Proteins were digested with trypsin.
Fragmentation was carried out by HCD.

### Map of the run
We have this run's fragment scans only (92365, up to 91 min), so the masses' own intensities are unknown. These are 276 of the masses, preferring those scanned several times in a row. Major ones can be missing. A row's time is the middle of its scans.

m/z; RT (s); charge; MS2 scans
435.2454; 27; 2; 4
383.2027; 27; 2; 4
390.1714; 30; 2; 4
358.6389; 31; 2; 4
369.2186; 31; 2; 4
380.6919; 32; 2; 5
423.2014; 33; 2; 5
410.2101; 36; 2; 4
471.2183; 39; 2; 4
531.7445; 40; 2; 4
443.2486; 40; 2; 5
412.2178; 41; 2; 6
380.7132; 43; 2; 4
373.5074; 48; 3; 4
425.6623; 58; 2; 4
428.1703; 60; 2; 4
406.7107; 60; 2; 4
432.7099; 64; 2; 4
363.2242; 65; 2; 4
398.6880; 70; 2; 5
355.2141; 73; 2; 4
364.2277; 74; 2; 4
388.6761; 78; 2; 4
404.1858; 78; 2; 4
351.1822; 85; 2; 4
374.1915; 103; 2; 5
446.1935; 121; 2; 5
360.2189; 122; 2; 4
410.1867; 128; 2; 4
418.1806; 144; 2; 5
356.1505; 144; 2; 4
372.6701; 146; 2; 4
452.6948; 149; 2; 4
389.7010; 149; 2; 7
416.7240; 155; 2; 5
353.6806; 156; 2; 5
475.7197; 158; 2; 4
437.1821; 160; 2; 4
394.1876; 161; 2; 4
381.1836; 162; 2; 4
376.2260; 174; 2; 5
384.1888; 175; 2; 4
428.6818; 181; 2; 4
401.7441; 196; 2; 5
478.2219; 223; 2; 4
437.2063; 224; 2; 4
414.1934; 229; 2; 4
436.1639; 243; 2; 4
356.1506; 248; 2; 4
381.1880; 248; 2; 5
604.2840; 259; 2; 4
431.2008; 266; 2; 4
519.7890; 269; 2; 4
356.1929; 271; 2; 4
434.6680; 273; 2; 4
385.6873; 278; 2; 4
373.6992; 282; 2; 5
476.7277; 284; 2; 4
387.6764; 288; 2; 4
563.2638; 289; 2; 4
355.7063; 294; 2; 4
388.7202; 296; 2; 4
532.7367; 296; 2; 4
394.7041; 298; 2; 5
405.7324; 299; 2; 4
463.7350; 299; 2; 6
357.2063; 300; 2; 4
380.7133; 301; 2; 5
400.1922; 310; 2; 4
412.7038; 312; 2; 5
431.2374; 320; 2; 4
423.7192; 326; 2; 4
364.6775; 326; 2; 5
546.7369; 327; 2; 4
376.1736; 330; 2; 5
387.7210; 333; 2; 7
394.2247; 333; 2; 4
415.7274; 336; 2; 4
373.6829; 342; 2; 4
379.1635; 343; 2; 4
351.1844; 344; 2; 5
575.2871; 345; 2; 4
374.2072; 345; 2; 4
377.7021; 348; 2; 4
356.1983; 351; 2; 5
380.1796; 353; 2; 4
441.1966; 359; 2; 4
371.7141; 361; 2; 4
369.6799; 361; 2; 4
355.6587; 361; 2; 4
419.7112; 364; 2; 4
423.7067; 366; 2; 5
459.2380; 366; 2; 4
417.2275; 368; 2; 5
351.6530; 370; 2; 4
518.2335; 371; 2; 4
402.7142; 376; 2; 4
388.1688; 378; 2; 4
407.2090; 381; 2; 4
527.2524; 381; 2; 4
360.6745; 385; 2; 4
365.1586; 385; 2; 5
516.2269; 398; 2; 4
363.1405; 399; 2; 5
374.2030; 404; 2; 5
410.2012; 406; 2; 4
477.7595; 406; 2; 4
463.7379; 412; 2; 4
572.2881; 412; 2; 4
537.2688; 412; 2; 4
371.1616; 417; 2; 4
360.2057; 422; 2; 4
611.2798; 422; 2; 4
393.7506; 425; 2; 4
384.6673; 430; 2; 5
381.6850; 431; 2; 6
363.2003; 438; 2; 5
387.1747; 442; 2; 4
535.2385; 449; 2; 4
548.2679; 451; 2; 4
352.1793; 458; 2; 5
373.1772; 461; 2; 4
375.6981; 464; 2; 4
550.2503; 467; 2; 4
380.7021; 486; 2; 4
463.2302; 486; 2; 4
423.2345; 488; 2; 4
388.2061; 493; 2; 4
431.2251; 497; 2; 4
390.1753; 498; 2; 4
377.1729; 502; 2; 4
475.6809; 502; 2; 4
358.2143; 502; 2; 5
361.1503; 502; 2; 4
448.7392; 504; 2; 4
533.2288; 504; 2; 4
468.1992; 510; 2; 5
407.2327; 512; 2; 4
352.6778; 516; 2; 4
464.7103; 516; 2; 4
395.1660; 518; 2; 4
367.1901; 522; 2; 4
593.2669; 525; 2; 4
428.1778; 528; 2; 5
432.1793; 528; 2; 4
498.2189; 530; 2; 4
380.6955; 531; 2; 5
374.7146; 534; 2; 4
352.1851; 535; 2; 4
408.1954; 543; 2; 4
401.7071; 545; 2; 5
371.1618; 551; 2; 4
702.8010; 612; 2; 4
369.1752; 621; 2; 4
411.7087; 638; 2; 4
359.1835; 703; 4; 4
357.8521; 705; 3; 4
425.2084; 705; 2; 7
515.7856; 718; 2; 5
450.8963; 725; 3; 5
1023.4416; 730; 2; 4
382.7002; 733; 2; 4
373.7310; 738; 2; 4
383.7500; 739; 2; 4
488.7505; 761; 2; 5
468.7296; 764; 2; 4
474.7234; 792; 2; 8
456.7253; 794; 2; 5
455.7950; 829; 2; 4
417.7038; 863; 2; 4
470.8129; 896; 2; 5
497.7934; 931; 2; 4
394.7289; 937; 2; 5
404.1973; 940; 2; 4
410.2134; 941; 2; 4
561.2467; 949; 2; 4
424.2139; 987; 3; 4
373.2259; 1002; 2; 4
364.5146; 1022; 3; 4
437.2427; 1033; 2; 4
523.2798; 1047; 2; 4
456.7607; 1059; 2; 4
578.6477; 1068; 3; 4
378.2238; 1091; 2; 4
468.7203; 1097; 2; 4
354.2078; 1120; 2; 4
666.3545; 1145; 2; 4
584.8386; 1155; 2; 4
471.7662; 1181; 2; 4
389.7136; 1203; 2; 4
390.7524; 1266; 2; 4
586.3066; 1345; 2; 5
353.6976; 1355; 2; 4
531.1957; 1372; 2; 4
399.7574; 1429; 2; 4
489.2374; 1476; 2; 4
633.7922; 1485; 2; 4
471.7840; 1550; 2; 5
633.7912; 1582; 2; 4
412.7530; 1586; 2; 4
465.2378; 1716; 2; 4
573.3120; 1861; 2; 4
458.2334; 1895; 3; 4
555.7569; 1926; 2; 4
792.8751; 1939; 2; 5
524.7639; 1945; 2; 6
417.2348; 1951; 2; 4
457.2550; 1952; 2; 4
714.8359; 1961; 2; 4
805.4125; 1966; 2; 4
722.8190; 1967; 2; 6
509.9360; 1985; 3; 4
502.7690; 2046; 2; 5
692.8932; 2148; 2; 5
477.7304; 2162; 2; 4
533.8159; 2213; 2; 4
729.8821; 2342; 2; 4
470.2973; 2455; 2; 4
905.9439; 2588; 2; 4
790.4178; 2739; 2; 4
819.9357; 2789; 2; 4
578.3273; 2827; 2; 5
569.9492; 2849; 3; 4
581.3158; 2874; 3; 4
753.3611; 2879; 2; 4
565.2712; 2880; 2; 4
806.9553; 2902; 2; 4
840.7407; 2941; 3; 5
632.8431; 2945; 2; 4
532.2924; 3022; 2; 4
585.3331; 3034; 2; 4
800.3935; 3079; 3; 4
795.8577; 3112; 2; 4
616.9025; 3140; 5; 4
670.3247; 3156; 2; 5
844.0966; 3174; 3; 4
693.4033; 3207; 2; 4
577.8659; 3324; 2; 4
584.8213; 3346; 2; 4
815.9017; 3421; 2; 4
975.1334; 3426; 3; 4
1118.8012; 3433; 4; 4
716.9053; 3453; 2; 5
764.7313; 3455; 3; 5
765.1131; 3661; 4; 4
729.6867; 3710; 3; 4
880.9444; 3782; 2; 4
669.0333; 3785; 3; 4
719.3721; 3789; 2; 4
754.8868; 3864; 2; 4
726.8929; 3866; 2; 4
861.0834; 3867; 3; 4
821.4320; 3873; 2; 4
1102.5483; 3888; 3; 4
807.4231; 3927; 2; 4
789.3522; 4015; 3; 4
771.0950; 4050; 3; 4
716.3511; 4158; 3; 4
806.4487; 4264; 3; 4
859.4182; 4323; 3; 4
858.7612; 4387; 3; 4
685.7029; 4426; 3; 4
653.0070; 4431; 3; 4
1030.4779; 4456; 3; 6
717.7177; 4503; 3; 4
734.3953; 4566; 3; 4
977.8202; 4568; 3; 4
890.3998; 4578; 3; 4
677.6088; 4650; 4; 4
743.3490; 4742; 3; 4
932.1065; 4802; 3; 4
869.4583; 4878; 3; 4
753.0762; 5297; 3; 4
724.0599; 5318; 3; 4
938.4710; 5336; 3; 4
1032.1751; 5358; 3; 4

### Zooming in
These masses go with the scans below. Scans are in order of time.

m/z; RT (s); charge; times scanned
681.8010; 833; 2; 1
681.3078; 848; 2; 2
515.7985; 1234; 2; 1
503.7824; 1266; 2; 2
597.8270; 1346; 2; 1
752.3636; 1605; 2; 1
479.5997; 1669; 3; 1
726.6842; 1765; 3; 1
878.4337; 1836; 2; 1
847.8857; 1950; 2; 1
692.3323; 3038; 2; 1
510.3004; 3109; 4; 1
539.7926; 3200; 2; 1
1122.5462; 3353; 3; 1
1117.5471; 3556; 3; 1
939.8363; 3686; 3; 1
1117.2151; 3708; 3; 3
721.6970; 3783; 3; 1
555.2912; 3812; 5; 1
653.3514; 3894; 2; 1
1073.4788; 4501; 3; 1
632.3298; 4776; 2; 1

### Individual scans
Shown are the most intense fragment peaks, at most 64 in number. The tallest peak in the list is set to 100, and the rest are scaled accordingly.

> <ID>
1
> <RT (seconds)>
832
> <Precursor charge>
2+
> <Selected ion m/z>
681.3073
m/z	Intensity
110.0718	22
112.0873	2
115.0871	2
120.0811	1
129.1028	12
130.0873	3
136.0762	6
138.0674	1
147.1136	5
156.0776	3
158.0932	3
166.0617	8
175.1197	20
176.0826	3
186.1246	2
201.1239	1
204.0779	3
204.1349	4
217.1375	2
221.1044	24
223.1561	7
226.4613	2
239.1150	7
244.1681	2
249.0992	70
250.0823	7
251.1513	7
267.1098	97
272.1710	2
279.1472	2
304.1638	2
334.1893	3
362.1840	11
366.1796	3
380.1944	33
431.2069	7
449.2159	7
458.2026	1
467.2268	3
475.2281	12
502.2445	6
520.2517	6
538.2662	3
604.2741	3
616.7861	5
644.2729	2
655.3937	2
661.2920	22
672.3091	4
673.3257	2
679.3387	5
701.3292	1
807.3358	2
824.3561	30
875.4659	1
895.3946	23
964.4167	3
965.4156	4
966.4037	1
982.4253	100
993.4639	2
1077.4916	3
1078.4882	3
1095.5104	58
Suggested sequence: EHISAYGEGNER
Conf.: firm
Labelled peaks: 110.0718 -> H immonium, 112.0873 -> R-NH3 immonium, 136.0762 -> Y immonium, 158.0932 -> y1-NH3, 175.1197 -> y1, 201.1239 -> int. IS, 223.1561 -> int. HI-CO, 239.1150 -> a2, 249.0992 -> b2-H2O, 251.1513 -> int. HI, 267.1098 -> b2, 304.1638 -> y2, 362.1840 -> b3-H2O, 380.1944 -> b3, 449.2159 -> b4-H2O, 458.2026 -> y4-NH3, 467.2268 -> b4, 475.2281 -> y4, 520.2517 -> b5-H2O, 538.2662 -> b5, 604.2741 -> y5, 616.7861 -> y11²⁺, 661.2920 -> y6, 672.3091 -> prec-H2O²⁺, 701.3292 -> b6, 807.3358 -> y7-NH3, 824.3561 -> y7, 895.3946 -> y8, 964.4167 -> y9-H2O, 965.4156 -> y9-H2O 13C, 982.4253 -> y9, 1077.4916 -> y10-H2O, 1078.4882 -> y10-NH3, 1095.5104 -> y10

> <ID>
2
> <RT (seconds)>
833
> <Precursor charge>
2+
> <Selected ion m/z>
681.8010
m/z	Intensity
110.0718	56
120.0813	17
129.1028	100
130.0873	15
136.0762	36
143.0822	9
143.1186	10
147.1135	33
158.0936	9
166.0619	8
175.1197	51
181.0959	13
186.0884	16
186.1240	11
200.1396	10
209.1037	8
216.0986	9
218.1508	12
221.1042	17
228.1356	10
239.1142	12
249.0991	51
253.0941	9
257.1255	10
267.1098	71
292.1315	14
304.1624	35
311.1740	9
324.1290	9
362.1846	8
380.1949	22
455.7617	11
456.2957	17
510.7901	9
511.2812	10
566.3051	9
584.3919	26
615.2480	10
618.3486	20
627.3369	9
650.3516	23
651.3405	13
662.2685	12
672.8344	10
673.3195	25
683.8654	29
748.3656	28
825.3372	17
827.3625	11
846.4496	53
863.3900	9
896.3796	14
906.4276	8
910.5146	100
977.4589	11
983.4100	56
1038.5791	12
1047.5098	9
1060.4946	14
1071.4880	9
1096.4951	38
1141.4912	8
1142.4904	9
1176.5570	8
Against scan 1, this peptide measures about 0.99 Da heavier. Shared peaks include that scan's b2, b3, y1 and y2. Shifted by that mass: scan 1's y7 to 825.3372, y8 to 896.3796, y9 to 983.4100, y10 to 1096.4951.
Suggested sequence: EHISAYGEGN[Deamidated]ER
Conf.: good
Labelled peaks: 110.0718 -> H immonium, 136.0762 -> Y immonium, 158.0936 -> y1-NH3, 175.1197 -> y1, 239.1142 -> a2, 249.0991 -> b2-H2O, 267.1098 -> b2, 292.1315 -> int. AYG, 304.1624 -> y2, 362.1846 -> b3-H2O, 380.1949 -> b3, 825.3372 -> y7, 896.3796 -> y8, 983.4100 -> y9, 1096.4951 -> y10

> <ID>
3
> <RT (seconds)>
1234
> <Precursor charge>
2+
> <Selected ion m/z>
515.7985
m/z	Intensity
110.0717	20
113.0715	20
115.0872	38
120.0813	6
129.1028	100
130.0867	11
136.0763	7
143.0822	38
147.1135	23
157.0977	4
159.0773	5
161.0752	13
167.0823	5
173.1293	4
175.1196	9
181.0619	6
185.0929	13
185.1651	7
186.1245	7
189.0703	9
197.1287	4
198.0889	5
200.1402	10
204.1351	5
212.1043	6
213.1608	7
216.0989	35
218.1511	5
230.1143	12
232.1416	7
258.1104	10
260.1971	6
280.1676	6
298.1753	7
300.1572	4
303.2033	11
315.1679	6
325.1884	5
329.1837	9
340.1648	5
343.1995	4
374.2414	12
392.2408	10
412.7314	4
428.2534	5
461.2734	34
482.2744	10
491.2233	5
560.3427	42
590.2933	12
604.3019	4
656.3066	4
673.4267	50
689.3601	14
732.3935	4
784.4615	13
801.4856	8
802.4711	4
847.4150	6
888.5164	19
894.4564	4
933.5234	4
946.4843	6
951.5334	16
Suggested sequence: AASQLVSAGVK
Conf.: firm
Labelled peaks: 115.0872 -> a2, 129.1028 -> y1-H2O, 130.0867 -> y1-NH3, 143.0822 -> b2, 147.1135 -> y1, 157.0977 -> int. GV, 159.0773 -> int. AS, 185.1651 -> int. LV-CO, 198.0889 -> int. SQ-H2O, 212.1043 -> b3-H2O, 213.1608 -> int. LV, 216.0989 -> int. SQ, 230.1143 -> b3, 303.2033 -> y3, 315.1679 -> int. VSAG, 329.1837 -> int. SQL, 340.1648 -> b4-H2O, 374.2414 -> y4, 392.2408 -> y8-H2O²⁺, 428.2534 -> int. SQLV, 461.2734 -> y5, 560.3427 -> y6, 673.4267 -> y7, 784.4615 -> y8-NH3, 801.4856 -> y8, 888.5164 -> y9
Looks chimeric with: GATIVVSGDGR (2+, m/z 516.28): 175.1196 -> y1, 232.1416 -> y2, 343.1995 -> b4, 491.2233 -> y5, 590.2933 -> y6, 689.3601 -> y7

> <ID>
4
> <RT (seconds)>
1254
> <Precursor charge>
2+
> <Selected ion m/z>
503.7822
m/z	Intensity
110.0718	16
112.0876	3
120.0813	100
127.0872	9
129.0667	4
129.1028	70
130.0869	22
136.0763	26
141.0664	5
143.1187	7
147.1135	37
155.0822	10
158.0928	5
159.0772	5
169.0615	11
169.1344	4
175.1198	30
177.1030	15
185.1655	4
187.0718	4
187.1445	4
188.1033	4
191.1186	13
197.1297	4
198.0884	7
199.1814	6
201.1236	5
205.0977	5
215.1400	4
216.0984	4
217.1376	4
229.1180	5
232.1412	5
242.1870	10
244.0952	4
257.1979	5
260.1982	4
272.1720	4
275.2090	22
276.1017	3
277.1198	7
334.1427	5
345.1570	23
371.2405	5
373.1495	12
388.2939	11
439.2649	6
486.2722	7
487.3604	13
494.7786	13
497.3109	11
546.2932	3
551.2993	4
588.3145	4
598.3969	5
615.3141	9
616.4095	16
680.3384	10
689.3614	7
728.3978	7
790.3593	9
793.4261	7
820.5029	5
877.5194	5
Suggested sequence: EGGFEVIKK
Conf.: firm
Labelled peaks: 120.0813 -> F immonium, 129.1028 -> y1-H2O, 130.0869 -> y1-NH3, 147.1135 -> y1, 159.0772 -> a2, 169.0615 -> b2-H2O, 177.1030 -> int. GF-CO, 187.0718 -> b2, 201.1236 -> int. EV-CO, 205.0977 -> int. GF, 216.0984 -> a3, 229.1180 -> int. EV, 242.1870 -> int. IK, 244.0952 -> b3, 257.1979 -> y2-H2O, 275.2090 -> y2, 277.1198 -> int. FE, 334.1427 -> int. GFE, 373.1495 -> b4-H2O, 388.2939 -> y3, 439.2649 -> y8²⁺, 487.3604 -> y4, 494.7786 -> prec-H2O²⁺, 598.3969 -> y5-H2O, 616.4095 -> y5, 820.5029 -> y7, 877.5194 -> y8

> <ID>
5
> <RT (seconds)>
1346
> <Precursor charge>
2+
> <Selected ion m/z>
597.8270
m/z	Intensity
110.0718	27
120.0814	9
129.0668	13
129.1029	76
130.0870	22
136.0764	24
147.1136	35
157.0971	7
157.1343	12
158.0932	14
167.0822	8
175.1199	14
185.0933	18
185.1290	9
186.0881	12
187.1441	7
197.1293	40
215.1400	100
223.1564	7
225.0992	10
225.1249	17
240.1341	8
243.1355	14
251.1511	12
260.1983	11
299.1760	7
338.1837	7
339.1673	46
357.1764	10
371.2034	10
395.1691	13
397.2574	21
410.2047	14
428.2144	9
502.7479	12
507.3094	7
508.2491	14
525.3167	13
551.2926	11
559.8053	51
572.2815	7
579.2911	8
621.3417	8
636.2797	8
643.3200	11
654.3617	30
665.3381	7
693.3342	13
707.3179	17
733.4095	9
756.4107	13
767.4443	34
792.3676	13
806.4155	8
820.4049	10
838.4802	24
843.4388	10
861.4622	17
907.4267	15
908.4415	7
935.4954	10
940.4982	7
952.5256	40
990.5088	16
Suggested sequence: EINALEQHIK
Conf.: firm
Labelled peaks: 110.0718 -> H immonium, 129.1029 -> y1-H2O, 130.0870 -> y1-NH3, 147.1136 -> y1, 157.1343 -> int. AL-CO, 158.0932 -> int. NA-CO, 185.1290 -> int. AL, 186.0881 -> int. NA, 215.1400 -> a2, 223.1564 -> int. HI-CO, 225.1249 -> b2-H2O, 243.1355 -> b2, 251.1511 -> int. HI, 260.1983 -> y2, 339.1673 -> b3-H2O, 357.1764 -> b3, 395.1691 -> int. EQH, 397.2574 -> y3, 410.2047 -> b4-H2O, 428.2144 -> b4, 507.3094 -> y4-H2O, 525.3167 -> y4, 654.3617 -> y5, 767.4443 -> y6, 838.4802 -> y7, 935.4954 -> y8-NH3, 952.5256 -> y8

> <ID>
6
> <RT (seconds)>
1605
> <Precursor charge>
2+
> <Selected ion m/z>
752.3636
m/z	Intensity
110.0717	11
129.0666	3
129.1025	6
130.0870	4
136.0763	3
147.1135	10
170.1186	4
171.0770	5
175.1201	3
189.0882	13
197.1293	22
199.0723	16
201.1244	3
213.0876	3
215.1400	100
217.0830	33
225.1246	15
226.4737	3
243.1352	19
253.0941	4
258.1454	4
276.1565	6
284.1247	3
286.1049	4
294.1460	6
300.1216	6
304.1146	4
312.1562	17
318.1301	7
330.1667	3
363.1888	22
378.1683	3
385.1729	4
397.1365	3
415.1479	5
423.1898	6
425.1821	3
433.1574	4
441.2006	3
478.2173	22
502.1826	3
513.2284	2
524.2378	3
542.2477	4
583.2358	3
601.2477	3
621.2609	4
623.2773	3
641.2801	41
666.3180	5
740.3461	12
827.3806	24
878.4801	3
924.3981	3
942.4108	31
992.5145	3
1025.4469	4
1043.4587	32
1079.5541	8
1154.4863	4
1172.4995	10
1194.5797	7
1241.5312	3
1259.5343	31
Suggested sequence: ATHDSNSEVGAIFR
Conf.: good
Labelled peaks: 110.0717 -> H immonium, 175.1201 -> y1, 425.1821 -> b4, 666.3180 -> y12²⁺, 878.4801 -> y8, 992.5145 -> y9, 1079.5541 -> y10, 1194.5797 -> y11
Looks chimeric with: ELSETDSVYDSEK (2+, m/z 751.33): 147.1135 -> y1, 243.1352 -> b2, 276.1565 -> y2, 330.1667 -> b3, 363.1888 -> y3, 478.2173 -> y4, 641.2801 -> y5, 740.3461 -> y6, 827.3806 -> y7, 942.4108 -> y8, 1043.4587 -> y9, 1172.4995 -> y10, 1259.5343 -> y11

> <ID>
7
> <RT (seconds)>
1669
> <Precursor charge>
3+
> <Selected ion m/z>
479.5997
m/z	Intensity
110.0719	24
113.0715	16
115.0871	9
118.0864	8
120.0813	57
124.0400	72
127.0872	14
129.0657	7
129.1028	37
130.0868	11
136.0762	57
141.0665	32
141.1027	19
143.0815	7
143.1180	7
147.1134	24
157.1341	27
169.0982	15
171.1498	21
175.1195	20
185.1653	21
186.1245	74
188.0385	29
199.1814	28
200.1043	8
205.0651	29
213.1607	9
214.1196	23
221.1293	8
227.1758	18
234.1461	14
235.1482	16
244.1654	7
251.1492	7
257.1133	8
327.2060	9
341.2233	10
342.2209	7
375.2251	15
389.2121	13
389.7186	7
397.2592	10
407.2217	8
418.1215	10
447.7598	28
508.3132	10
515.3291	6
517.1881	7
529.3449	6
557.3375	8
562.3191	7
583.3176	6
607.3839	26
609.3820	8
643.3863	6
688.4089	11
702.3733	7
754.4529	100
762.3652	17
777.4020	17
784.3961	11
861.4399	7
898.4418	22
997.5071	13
Suggested sequence: NVLLVNSNADHLK
Conf.: firm
Labelled peaks: 110.0719 -> H immonium, 129.1028 -> y1-H2O, 130.0868 -> y1-NH3, 147.1134 -> y1, 186.1245 -> a2, 214.1196 -> b2, 327.2060 -> b3, 397.2592 -> y3, 583.3176 -> y5, 784.3961 -> y7, 898.4418 -> y8, 997.5071 -> y9

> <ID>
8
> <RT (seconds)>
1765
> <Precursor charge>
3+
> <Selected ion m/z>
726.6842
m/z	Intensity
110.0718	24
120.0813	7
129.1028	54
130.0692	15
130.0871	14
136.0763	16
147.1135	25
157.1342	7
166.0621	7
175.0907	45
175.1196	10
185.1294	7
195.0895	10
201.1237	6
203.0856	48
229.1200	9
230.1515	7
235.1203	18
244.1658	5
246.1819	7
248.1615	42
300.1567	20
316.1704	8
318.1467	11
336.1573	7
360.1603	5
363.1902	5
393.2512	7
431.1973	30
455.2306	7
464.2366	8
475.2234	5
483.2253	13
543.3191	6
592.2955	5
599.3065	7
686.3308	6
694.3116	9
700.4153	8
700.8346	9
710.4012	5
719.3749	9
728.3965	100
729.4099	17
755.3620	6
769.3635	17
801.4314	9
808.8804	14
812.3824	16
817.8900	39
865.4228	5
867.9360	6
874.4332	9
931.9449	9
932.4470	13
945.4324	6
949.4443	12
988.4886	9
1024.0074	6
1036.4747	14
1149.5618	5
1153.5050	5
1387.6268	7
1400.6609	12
Suggested sequence: MALDLPHGGHLSHGYQTDTK
Conf.: firm
Labelled peaks: 110.0718 -> H immonium, 129.1028 -> y1-H2O, 130.0871 -> y1-NH3, 136.0763 -> Y immonium, 147.1135 -> y1, 157.1342 -> int. AL-CO, 175.0907 -> a2, 185.1294 -> int. AL, 195.0895 -> int. HG, 201.1237 -> int. LS, 203.0856 -> b2, 229.1200 -> int. LD, 230.1515 -> y2-H2O, 235.1203 -> int. PH, 248.1615 -> y2, 300.1567 -> int. ALD, 316.1704 -> b3, 363.1902 -> y3, 431.1973 -> b4, 464.2366 -> y4, 475.2234 -> y8²⁺, 592.2955 -> y5, 599.3065 -> int. PHGGHL, 700.8346 -> y13²⁺, 755.3620 -> y6, 769.3635 -> y14²⁺, 808.8804 -> y15-H2O²⁺, 812.3824 -> y7, 817.8900 -> y15²⁺, 865.4228 -> y16-H2O²⁺, 874.4332 -> y16²⁺, 931.9449 -> y17²⁺, 932.4470 -> y17²⁺ 13C, 949.4443 -> y8, 988.4886 -> y18²⁺, 1024.0074 -> y19²⁺, 1036.4747 -> y9, 1149.5618 -> y10, 1400.6609 -> y13

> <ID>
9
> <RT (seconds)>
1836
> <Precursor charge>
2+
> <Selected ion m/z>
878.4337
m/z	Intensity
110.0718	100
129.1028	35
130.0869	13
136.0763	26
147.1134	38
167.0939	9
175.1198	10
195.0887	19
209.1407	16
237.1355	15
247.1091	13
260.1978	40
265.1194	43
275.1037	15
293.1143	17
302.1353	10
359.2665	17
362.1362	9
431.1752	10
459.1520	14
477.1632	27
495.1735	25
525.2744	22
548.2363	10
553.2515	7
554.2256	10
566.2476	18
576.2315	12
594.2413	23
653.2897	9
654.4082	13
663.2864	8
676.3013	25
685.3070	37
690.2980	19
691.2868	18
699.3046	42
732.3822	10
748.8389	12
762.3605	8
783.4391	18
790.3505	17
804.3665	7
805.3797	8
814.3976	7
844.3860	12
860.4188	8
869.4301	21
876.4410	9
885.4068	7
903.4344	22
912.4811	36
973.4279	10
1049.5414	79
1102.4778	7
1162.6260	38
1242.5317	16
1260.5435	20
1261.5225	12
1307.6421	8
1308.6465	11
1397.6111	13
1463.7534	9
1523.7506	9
Suggested sequence: EYSEVVHEETGHVLK
Conf.: firm
Labelled peaks: 110.0718 -> H immonium, 129.1028 -> y1-H2O, 130.0869 -> y1-NH3, 136.0763 -> Y immonium, 147.1134 -> y1, 167.0939 -> int. GH-CO, 195.0887 -> int. GH, 209.1407 -> int. VH-CO, 237.1355 -> int. VH, 260.1978 -> y2, 265.1194 -> a2, 275.1037 -> b2-H2O, 293.1143 -> b2, 359.2665 -> y3, 362.1362 -> b3-H2O, 525.2744 -> y9²⁺, 690.2980 -> b12-H2O²⁺, 699.3046 -> b12²⁺, 732.3822 -> y13²⁺, 748.8389 -> b13²⁺, 783.4391 -> y7, 805.3797 -> b14²⁺, 844.3860 -> b7, 869.4301 -> prec-H2O²⁺, 912.4811 -> y8, 973.4279 -> b8, 1049.5414 -> y9, 1102.4778 -> b9, 1242.5317 -> b11-H2O, 1260.5435 -> b11, 1397.6111 -> b12, 1463.7534 -> y13

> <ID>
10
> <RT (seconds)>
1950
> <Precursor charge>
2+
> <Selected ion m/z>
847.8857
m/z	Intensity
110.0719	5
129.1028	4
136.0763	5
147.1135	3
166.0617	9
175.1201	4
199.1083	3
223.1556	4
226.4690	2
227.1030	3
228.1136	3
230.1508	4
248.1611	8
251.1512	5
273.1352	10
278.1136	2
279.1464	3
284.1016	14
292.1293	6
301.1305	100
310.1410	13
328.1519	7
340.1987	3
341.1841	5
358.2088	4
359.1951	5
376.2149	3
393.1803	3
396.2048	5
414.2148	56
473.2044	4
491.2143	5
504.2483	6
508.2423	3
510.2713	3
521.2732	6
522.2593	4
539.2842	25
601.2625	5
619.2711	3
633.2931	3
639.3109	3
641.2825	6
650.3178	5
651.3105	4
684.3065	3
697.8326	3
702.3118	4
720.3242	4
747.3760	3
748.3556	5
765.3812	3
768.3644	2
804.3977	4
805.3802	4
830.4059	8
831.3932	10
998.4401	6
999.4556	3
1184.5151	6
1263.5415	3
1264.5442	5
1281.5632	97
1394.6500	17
Suggested sequence: YHLPGETEEEFSTR
Conf.: firm
Labelled peaks: 110.0719 -> H immonium, 136.0763 -> Y immonium, 175.1201 -> y1, 223.1556 -> int. HL-CO, 251.1512 -> int. HL, 273.1352 -> a2, 301.1305 -> b2, 396.2048 -> b3-H2O, 414.2148 -> b3, 491.2143 -> y8-NH3²⁺, 510.2713 -> y4, 639.3109 -> y5, 641.2825 -> y11²⁺, 697.8326 -> y12²⁺, 768.3644 -> y6, 998.4401 -> y8, 1184.5151 -> y10, 1263.5415 -> y11-H2O, 1264.5442 -> y11-NH3, 1281.5632 -> y11, 1394.6500 -> y12

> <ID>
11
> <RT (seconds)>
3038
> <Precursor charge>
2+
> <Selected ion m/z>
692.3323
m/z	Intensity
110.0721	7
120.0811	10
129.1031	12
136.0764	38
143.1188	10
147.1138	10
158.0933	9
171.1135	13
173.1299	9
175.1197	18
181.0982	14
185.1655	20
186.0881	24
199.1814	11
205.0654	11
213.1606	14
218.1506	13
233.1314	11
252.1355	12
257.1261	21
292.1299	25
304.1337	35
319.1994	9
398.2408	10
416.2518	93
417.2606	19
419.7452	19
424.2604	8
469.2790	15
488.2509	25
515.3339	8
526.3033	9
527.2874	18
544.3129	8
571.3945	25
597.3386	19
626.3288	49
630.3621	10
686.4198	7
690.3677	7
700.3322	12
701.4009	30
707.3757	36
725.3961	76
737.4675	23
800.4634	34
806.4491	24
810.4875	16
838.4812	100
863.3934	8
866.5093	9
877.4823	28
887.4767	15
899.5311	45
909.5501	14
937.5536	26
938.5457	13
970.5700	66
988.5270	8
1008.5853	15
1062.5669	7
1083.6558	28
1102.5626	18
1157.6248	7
Suggested sequence: FPYIYPDPESR
Conf.: good
Labelled peaks: 120.0811 -> F immonium, 136.0764 -> Y immonium, 158.0933 -> y1-NH3, 175.1197 -> y1, 488.2509 -> y4, 700.3322 -> y6, 863.3934 -> y7

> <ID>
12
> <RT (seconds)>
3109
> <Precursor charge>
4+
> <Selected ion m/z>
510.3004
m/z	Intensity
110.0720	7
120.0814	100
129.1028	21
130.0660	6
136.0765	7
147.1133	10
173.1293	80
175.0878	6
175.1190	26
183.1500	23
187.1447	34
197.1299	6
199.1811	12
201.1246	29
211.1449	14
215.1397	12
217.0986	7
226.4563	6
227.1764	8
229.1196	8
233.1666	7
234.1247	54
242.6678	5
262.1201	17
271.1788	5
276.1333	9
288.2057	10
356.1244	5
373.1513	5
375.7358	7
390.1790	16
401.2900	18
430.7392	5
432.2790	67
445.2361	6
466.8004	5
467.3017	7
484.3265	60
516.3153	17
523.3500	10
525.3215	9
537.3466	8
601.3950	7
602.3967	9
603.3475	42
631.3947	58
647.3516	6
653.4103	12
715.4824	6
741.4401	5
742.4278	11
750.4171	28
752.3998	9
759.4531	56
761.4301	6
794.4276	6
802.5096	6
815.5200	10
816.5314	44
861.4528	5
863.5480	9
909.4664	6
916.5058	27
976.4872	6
Suggested sequence: RPASLKPLPLSQFSDLIR
Conf.: firm
Labelled peaks: 120.0814 -> F immonium, 175.1190 -> y1, 271.1788 -> y2-NH3, 288.2057 -> y2, 375.7358 -> b7²⁺, 401.2900 -> y3, 430.7392 -> y7-H2O²⁺, 432.2790 -> b8²⁺, 516.3153 -> y4, 525.3215 -> b5, 537.3466 -> b10²⁺, 603.3475 -> y5, 653.4103 -> b6, 750.4171 -> y6, 861.4528 -> y7-NH3, 863.5480 -> b8

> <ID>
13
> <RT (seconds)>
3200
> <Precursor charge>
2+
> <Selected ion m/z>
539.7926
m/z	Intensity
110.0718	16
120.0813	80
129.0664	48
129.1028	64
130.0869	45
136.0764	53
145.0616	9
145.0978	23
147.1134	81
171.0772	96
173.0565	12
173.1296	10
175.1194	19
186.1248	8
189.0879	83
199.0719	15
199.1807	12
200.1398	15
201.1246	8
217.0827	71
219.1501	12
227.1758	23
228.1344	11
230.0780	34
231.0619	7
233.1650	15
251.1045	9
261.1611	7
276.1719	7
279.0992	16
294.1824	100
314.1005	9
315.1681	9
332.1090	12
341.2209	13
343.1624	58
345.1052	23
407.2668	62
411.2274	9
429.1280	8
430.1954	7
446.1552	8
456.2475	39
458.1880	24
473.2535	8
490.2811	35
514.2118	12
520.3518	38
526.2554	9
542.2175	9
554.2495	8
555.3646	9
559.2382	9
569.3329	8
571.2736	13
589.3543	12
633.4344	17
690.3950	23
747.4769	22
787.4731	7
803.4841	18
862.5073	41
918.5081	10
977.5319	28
Suggested sequence: TDDNLLLFK
Conf.: firm
Labelled peaks: 120.0813 -> F immonium, 129.1028 -> y1-H2O, 130.0869 -> y1-NH3, 147.1134 -> y1, 189.0879 -> a2, 199.0719 -> b2-H2O, 199.1807 -> int. LL-CO, 200.1398 -> int. NL-CO, 217.0827 -> b2, 227.1758 -> int. LL, 228.1344 -> int. NL, 230.0780 -> int. DN, 231.0619 -> int. DD, 233.1650 -> int. LF-CO, 261.1611 -> int. LF, 276.1719 -> y2-H2O, 294.1824 -> y2, 314.1005 -> b3-H2O, 332.1090 -> b3, 341.2209 -> int. NLL, 343.1624 -> int. DNL, 345.1052 -> int. DDN, 407.2668 -> y3, 429.1280 -> b4-NH3, 446.1552 -> b4, 456.2475 -> int. DNLL, 458.1880 -> int. DDNL, 520.3518 -> y4, 559.2382 -> b5, 633.4344 -> y5, 747.4769 -> y6, 862.5073 -> y7, 977.5319 -> y8

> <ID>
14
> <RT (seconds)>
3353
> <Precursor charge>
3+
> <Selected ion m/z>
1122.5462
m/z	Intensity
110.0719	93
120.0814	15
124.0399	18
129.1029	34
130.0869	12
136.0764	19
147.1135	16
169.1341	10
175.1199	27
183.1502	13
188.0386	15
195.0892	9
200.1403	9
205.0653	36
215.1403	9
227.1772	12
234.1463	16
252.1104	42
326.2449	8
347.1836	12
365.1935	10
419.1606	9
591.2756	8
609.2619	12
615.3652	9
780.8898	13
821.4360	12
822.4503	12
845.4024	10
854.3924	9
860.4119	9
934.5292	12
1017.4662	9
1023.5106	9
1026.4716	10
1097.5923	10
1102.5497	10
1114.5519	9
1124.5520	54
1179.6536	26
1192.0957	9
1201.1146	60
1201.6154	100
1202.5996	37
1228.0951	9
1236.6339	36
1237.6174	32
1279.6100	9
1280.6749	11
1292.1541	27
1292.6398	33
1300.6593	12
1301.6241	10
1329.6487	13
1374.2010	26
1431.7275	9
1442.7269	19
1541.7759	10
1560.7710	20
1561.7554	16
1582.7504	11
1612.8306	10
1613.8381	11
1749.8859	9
Suggested sequence: GM[Oxidation]VDSLFQAPTGTGTHHAVLQSYEYVSQGLR
Conf.: good
Labelled peaks: 110.0719 -> H immonium, 120.0814 -> F immonium, 136.0764 -> Y immonium, 175.1199 -> y1, 205.0653 -> b2, 419.1606 -> b4, 822.4503 -> y7, 1114.5519 -> y9, 1192.0957 -> y22-H2O²⁺, 1201.1146 -> y22²⁺, 1201.6154 -> y22²⁺ 13C, 1228.0951 -> y23-NH3²⁺, 1236.6339 -> y23²⁺, 1292.1541 -> y24-NH3²⁺, 1300.6593 -> y24²⁺, 1329.6487 -> y11, 1374.2010 -> y25²⁺, 1442.7269 -> y12, 1541.7759 -> y13, 1612.8306 -> y14, 1613.8381 -> y14 13C, 1749.8859 -> y15

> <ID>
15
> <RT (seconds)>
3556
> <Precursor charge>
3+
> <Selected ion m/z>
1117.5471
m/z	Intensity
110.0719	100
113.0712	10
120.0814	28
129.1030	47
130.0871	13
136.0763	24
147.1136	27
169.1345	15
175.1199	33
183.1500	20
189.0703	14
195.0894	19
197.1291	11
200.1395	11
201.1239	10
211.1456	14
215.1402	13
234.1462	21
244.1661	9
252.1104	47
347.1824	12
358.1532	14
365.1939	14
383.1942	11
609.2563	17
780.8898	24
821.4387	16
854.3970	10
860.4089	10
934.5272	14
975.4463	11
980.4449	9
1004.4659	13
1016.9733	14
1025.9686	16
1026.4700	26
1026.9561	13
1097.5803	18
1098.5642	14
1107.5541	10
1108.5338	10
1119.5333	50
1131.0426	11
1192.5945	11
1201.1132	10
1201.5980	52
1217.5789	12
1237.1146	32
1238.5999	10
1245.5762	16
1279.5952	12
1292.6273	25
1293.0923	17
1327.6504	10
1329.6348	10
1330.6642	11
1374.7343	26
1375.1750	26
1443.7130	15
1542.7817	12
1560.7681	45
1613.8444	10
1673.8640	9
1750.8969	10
Suggested sequence: GMVDSLFQAPTGTGTHHAVLQ[Deamidated]SYEYVSQGLR
Conf.: speculative
Next best: GMVDSLFQAPTGTGTHHAVLQSYEYVSQ[Deamidated]GLR, speculative
Positional isomers that this scan does not fully resolve.
Labelled peaks (top candidate): 110.0719 -> H immonium, 120.0814 -> F immonium, 136.0763 -> Y immonium, 175.1199 -> y1, 189.0703 -> b2, 860.4089 -> b8-H2O, 1192.5945 -> y22-H2O²⁺, 1201.5980 -> y10, 1237.1146 -> y23²⁺, 1292.6273 -> y24-NH3²⁺, 1443.7130 -> y12, 1542.7817 -> y13, 1613.8444 -> y14, 1750.8969 -> y15

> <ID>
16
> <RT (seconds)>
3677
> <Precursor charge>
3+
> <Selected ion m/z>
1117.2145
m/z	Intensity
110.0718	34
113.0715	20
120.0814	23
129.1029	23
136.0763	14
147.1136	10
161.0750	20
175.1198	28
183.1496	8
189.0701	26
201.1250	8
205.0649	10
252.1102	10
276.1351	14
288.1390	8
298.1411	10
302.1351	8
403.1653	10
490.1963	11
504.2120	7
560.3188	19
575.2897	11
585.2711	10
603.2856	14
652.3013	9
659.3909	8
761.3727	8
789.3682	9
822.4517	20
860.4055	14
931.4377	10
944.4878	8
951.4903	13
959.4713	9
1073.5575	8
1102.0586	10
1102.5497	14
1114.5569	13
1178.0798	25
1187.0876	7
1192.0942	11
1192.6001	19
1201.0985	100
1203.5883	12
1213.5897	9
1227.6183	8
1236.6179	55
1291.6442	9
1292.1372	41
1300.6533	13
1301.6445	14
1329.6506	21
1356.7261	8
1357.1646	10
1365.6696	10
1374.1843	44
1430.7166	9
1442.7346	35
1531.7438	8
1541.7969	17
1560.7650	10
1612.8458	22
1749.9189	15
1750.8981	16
Relative to scan 14, the neutral mass is about 16.00 Da lighter. Shared peaks include scan 14's y12, y13, y14, y15, y22²⁺, y23²⁺, y24²⁺ and y25²⁺. Shifted by that mass: that scan's b2 to 189.0701, b4 to 403.1653.
Suggested sequence: GMVDSLFQAPTGTGTHHAVLQSYEYVSQGLR
Conf.: firm
Labelled peaks: 110.0718 -> H immonium, 120.0814 -> F immonium, 136.0763 -> Y immonium, 161.0750 -> a2, 175.1198 -> y1, 189.0701 -> b2, 201.1250 -> int. SL, 276.1351 -> int. FQ, 288.1390 -> b3, 302.1351 -> int. VDS, 403.1653 -> b4, 490.1963 -> b5, 560.3188 -> y5, 575.2897 -> a6, 585.2711 -> b6-H2O, 603.2856 -> b6, 659.3909 -> y6, 822.4517 -> y7, 860.4055 -> b8-H2O, 931.4377 -> b9-H2O, 951.4903 -> y8, 1073.5575 -> y19²⁺, 1102.0586 -> y20²⁺, 1114.5569 -> y9, 1192.0942 -> y22-H2O²⁺, 1192.6001 -> y22-NH3²⁺, 1201.0985 -> y22²⁺, 1227.6183 -> y23-H2O²⁺, 1236.6179 -> y23²⁺, 1291.6442 -> y24-H2O²⁺, 1292.1372 -> y24-NH3²⁺, 1300.6533 -> y24²⁺, 1329.6506 -> y11, 1365.6696 -> y25-NH3²⁺, 1374.1843 -> y25²⁺, 1430.7166 -> y26²⁺, 1442.7346 -> y12, 1531.7438 -> b29²⁺, 1541.7969 -> y13, 1612.8458 -> y14, 1749.9189 -> y15

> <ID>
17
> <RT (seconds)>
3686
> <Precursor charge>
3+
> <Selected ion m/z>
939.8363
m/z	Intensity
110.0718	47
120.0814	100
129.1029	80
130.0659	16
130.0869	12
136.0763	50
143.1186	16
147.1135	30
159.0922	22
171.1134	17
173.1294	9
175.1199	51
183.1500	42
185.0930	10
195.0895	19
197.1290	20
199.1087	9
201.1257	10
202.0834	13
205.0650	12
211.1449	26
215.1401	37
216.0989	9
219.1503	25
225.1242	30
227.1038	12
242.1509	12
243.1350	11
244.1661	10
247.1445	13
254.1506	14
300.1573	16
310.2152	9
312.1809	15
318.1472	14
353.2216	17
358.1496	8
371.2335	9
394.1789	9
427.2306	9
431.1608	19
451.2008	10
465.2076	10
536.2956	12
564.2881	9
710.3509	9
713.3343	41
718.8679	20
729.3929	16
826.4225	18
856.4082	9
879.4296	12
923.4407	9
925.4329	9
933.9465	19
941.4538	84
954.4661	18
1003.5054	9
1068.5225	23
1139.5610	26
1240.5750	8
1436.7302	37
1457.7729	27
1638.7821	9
Suggested sequence: VAAAAAAPSSYSSLLPPIAVTPMPQNHR
Conf.: fair
Labelled peaks: 110.0718 -> H immonium, 136.0763 -> Y immonium, 143.1186 -> a2, 171.1134 -> b2, 175.1199 -> y1, 242.1509 -> b3, 312.1809 -> y2, 729.3929 -> y13²⁺, 879.4296 -> y7, 1457.7729 -> b16

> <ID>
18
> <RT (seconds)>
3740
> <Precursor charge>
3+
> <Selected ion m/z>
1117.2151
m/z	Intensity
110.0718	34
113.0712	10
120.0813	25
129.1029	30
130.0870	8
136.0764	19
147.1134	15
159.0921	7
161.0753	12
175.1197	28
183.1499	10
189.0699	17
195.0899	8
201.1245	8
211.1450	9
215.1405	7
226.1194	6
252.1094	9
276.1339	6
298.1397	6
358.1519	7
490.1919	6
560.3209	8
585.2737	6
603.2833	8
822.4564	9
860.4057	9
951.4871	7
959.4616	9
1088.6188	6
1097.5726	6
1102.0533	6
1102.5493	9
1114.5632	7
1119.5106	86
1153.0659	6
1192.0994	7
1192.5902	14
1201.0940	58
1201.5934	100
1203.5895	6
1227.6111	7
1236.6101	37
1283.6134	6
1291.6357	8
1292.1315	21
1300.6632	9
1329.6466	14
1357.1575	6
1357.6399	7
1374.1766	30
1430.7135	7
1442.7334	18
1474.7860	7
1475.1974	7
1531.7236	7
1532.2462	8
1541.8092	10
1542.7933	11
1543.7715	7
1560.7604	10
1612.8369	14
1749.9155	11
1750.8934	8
The same precursor as scan 16. Recurring here: scan 16's y14, y15, y20²⁺, y22²⁺, y23²⁺, y24²⁺, y25²⁺ and y26²⁺.
Suggested sequence: GMVDSLFQAPTGTGTHHAVLQSYEYVSQGLR
Conf.: firm
Labelled peaks: 110.0718 -> H immonium, 120.0813 -> F immonium, 136.0764 -> Y immonium, 161.0753 -> a2, 175.1197 -> y1, 189.0699 -> b2, 201.1245 -> int. SL, 276.1339 -> int. FQ, 490.1919 -> b5, 560.3209 -> y5, 585.2737 -> b6-H2O, 603.2833 -> b6, 822.4564 -> y7, 860.4057 -> b8-H2O, 951.4871 -> y8, 1102.0533 -> y20²⁺, 1102.5493 -> y20²⁺ 13C, 1114.5632 -> y9, 1192.0994 -> y22-H2O²⁺, 1192.5902 -> y22-NH3²⁺, 1201.0940 -> y22²⁺, 1201.5934 -> y10, 1227.6111 -> y23-H2O²⁺, 1236.6101 -> y23²⁺, 1291.6357 -> y24-H2O²⁺, 1292.1315 -> y24-NH3²⁺, 1300.6632 -> y24²⁺, 1329.6466 -> y11, 1374.1766 -> y25²⁺, 1430.7135 -> y26²⁺, 1442.7334 -> y12, 1531.7236 -> b29²⁺, 1541.8092 -> y13, 1612.8369 -> y14, 1749.9155 -> y15

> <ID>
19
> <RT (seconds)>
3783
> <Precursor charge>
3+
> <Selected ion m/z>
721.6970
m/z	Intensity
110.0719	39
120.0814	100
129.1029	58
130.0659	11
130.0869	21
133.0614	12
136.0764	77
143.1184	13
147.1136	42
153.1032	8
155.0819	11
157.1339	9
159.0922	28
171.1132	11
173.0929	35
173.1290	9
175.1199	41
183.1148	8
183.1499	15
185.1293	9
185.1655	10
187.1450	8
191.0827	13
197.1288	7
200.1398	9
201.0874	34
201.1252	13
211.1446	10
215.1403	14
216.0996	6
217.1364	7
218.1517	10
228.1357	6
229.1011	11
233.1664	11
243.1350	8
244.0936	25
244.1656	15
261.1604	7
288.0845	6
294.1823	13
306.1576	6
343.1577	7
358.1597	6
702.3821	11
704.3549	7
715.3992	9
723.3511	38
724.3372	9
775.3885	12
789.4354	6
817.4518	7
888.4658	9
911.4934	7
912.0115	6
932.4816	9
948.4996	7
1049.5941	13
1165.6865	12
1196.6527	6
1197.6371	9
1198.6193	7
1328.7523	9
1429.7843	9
Suggested sequence: AEVDDGFTYSIVRPTAFFK
Conf.: good
Labelled peaks: 120.0814 -> F immonium, 129.1029 -> y1-H2O, 130.0869 -> y1-NH3, 136.0764 -> Y immonium, 147.1136 -> y1, 173.0929 -> a2, 201.0874 -> b2, 288.0845 -> int. DDG, 294.1823 -> y2, 715.3992 -> y12²⁺, 817.4518 -> y14²⁺, 932.4816 -> y16²⁺, 1165.6865 -> y10, 1328.7523 -> y11, 1429.7843 -> y12

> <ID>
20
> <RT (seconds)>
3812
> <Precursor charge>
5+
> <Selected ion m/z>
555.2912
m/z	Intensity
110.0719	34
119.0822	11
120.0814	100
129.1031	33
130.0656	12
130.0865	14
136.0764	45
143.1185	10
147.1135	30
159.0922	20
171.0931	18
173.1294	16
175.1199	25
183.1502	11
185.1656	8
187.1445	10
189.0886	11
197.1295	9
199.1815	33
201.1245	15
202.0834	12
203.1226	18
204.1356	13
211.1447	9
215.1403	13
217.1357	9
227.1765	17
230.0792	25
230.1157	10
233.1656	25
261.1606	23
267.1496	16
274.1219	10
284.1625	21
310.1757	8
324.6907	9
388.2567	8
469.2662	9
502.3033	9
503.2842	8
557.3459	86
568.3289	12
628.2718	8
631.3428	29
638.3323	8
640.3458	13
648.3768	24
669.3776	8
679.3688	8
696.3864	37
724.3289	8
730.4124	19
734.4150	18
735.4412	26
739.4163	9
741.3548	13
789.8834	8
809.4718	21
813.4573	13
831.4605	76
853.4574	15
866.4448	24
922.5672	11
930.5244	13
Suggested sequence: LLTQFLEHLVSEGSQDVHVHN[Deamidated]ALGK
Conf.: good
Labelled peaks: 110.0719 -> H immonium, 120.0814 -> F immonium, 129.1031 -> y1-H2O, 130.0865 -> y1-NH3, 147.1135 -> y1, 199.1815 -> a2, 204.1356 -> y2, 227.1765 -> b2, 388.2567 -> y4, 503.2842 -> y5, 640.3458 -> y6, 739.4163 -> y7, 789.8834 -> y15²⁺

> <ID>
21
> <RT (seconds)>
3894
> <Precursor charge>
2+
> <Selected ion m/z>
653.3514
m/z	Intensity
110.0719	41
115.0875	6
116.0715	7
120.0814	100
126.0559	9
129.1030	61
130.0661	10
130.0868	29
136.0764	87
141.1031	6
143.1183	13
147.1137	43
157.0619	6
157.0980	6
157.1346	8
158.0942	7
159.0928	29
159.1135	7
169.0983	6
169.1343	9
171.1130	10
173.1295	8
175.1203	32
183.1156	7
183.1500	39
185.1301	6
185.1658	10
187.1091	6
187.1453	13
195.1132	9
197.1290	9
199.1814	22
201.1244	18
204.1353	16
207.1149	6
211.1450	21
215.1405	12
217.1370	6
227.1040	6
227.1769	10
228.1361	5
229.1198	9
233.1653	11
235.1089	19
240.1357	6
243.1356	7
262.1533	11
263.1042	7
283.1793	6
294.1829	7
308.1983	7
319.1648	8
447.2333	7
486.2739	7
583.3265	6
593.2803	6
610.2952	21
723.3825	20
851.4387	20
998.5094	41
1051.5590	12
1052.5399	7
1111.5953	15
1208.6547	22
Suggested sequence: PPIFQIYGQSR
Conf.: firm
Labelled peaks: 120.0814 -> F immonium, 136.0764 -> Y immonium, 158.0942 -> y1-NH3, 175.1203 -> y1, 195.1132 -> b2, 262.1533 -> y2, 308.1983 -> b3, 447.2333 -> y4, 486.2739 -> int. PIFQ, 583.3265 -> b5, 610.2952 -> y5, 723.3825 -> y6, 851.4387 -> y7, 998.5094 -> y8, 1111.5953 -> y9, 1208.6547 -> y10

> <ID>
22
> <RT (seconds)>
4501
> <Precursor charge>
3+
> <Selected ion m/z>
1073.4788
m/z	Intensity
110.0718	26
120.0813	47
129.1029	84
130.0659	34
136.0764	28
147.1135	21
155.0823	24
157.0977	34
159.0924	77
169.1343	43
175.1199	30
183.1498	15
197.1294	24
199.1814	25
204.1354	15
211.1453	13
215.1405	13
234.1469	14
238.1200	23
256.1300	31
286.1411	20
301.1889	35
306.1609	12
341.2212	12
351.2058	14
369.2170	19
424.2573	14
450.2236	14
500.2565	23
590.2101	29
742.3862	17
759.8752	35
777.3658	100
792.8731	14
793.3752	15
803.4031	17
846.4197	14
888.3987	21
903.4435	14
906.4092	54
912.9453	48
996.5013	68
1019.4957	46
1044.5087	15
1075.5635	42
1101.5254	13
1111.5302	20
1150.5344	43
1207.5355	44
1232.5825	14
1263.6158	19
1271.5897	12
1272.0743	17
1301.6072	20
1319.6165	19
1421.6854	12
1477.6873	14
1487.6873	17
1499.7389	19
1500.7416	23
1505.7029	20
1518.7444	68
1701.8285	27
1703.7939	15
Suggested sequence: GVEFDEGAPDDFDPNNPYKDPVAFFEMR
Conf.: good
Labelled peaks: 120.0813 -> F immonium, 129.1029 -> a2, 136.0764 -> Y immonium, 157.0977 -> b2, 175.1199 -> y1, 286.1411 -> b3, 306.1609 -> y2, 450.2236 -> y7²⁺, 590.2101 -> int. PDDFD, 912.9453 -> y15²⁺, 996.5013 -> y8, 1111.5302 -> y9, 1499.7389 -> y12, 1500.7416 -> y12 13C
Looks chimeric with: LIDYGFHGPTMSWPVPGTLMIEPTESESK (3+, m/z 1073.85): 147.1135 -> y1, 234.1469 -> y2, 777.3658 -> y7, 846.4197 -> b7, 903.4435 -> b8, 906.4092 -> y8, 1019.4957 -> y9, 1150.5344 -> y10, 1232.5825 -> b11, 1263.6158 -> y11, 1319.6165 -> b12, 1421.6854 -> y13, 1505.7029 -> b13, 1518.7444 -> y14

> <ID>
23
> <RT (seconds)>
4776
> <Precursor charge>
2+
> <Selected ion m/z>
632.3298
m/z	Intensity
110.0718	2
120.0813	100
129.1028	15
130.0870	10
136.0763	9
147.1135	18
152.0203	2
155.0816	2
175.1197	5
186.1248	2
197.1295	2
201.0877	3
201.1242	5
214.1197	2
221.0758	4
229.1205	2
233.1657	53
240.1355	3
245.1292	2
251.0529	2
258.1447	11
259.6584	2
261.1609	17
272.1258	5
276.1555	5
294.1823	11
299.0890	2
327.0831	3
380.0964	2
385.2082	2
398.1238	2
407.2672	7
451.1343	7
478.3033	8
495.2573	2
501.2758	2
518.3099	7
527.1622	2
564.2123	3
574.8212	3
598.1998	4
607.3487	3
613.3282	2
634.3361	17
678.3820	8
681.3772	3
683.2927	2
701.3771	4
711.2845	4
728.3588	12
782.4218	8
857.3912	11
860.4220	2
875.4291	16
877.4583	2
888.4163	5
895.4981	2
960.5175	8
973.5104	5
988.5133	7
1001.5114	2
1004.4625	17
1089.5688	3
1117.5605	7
Suggested sequence: DLLRDDFIEK
Conf.: firm
Labelled peaks: 120.0813 -> F immonium, 129.1028 -> y1-H2O, 130.0870 -> y1-NH3, 147.1135 -> y1, 201.1242 -> a2, 229.1205 -> b2, 258.1447 -> y2-H2O, 276.1555 -> y2, 574.8212 -> y9²⁺, 613.3282 -> b5, 728.3588 -> b6, 875.4291 -> b7, 960.5175 -> a8, 988.5133 -> b8, 1089.5688 -> a9, 1117.5605 -> b9

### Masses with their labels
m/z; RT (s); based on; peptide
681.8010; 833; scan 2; EHISAYGEGN[Deamidated]ER
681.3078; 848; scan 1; EHISAYGEGNER
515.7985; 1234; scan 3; AASQLVSAGVK
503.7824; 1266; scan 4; EGGFEVIKK
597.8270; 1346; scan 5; EINALEQHIK
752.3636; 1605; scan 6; ATHDSNSEVGAIFR
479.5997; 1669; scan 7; NVLLVNSNADHLK
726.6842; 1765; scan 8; MALDLPHGGHLSHGYQTDTK
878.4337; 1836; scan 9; EYSEVVHEETGHVLK
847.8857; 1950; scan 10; YHLPGETEEEFSTR
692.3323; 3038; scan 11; FPYIYPDPESR
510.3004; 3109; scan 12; RPASLKPLPLSQFSDLIR
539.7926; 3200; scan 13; TDDNLLLFK
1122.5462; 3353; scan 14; GM[Oxidation]VDSLFQAPTGTGTHHAVLQSYEYVSQGLR
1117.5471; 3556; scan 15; GMVDSLFQAPTGTGTHHAVLQ[Deamidated]SYEYVSQGLR (only a guess)
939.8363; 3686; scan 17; VAAAAAAPSSYSSLLPPIAVTPMPQNHR (uncertain)
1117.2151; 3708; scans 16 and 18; GMVDSLFQAPTGTGTHHAVLQSYEYVSQGLR
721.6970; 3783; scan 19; AEVDDGFTYSIVRPTAFFK
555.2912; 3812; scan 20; LLTQFLEHLVSEGSQDVHVHN[Deamidated]ALGK
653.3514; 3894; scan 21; PPIFQIYGQSR
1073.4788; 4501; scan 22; GVEFDEGAPDDFDPNNPYKDPVAFFEMR
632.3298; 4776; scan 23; DLLRDDFIEK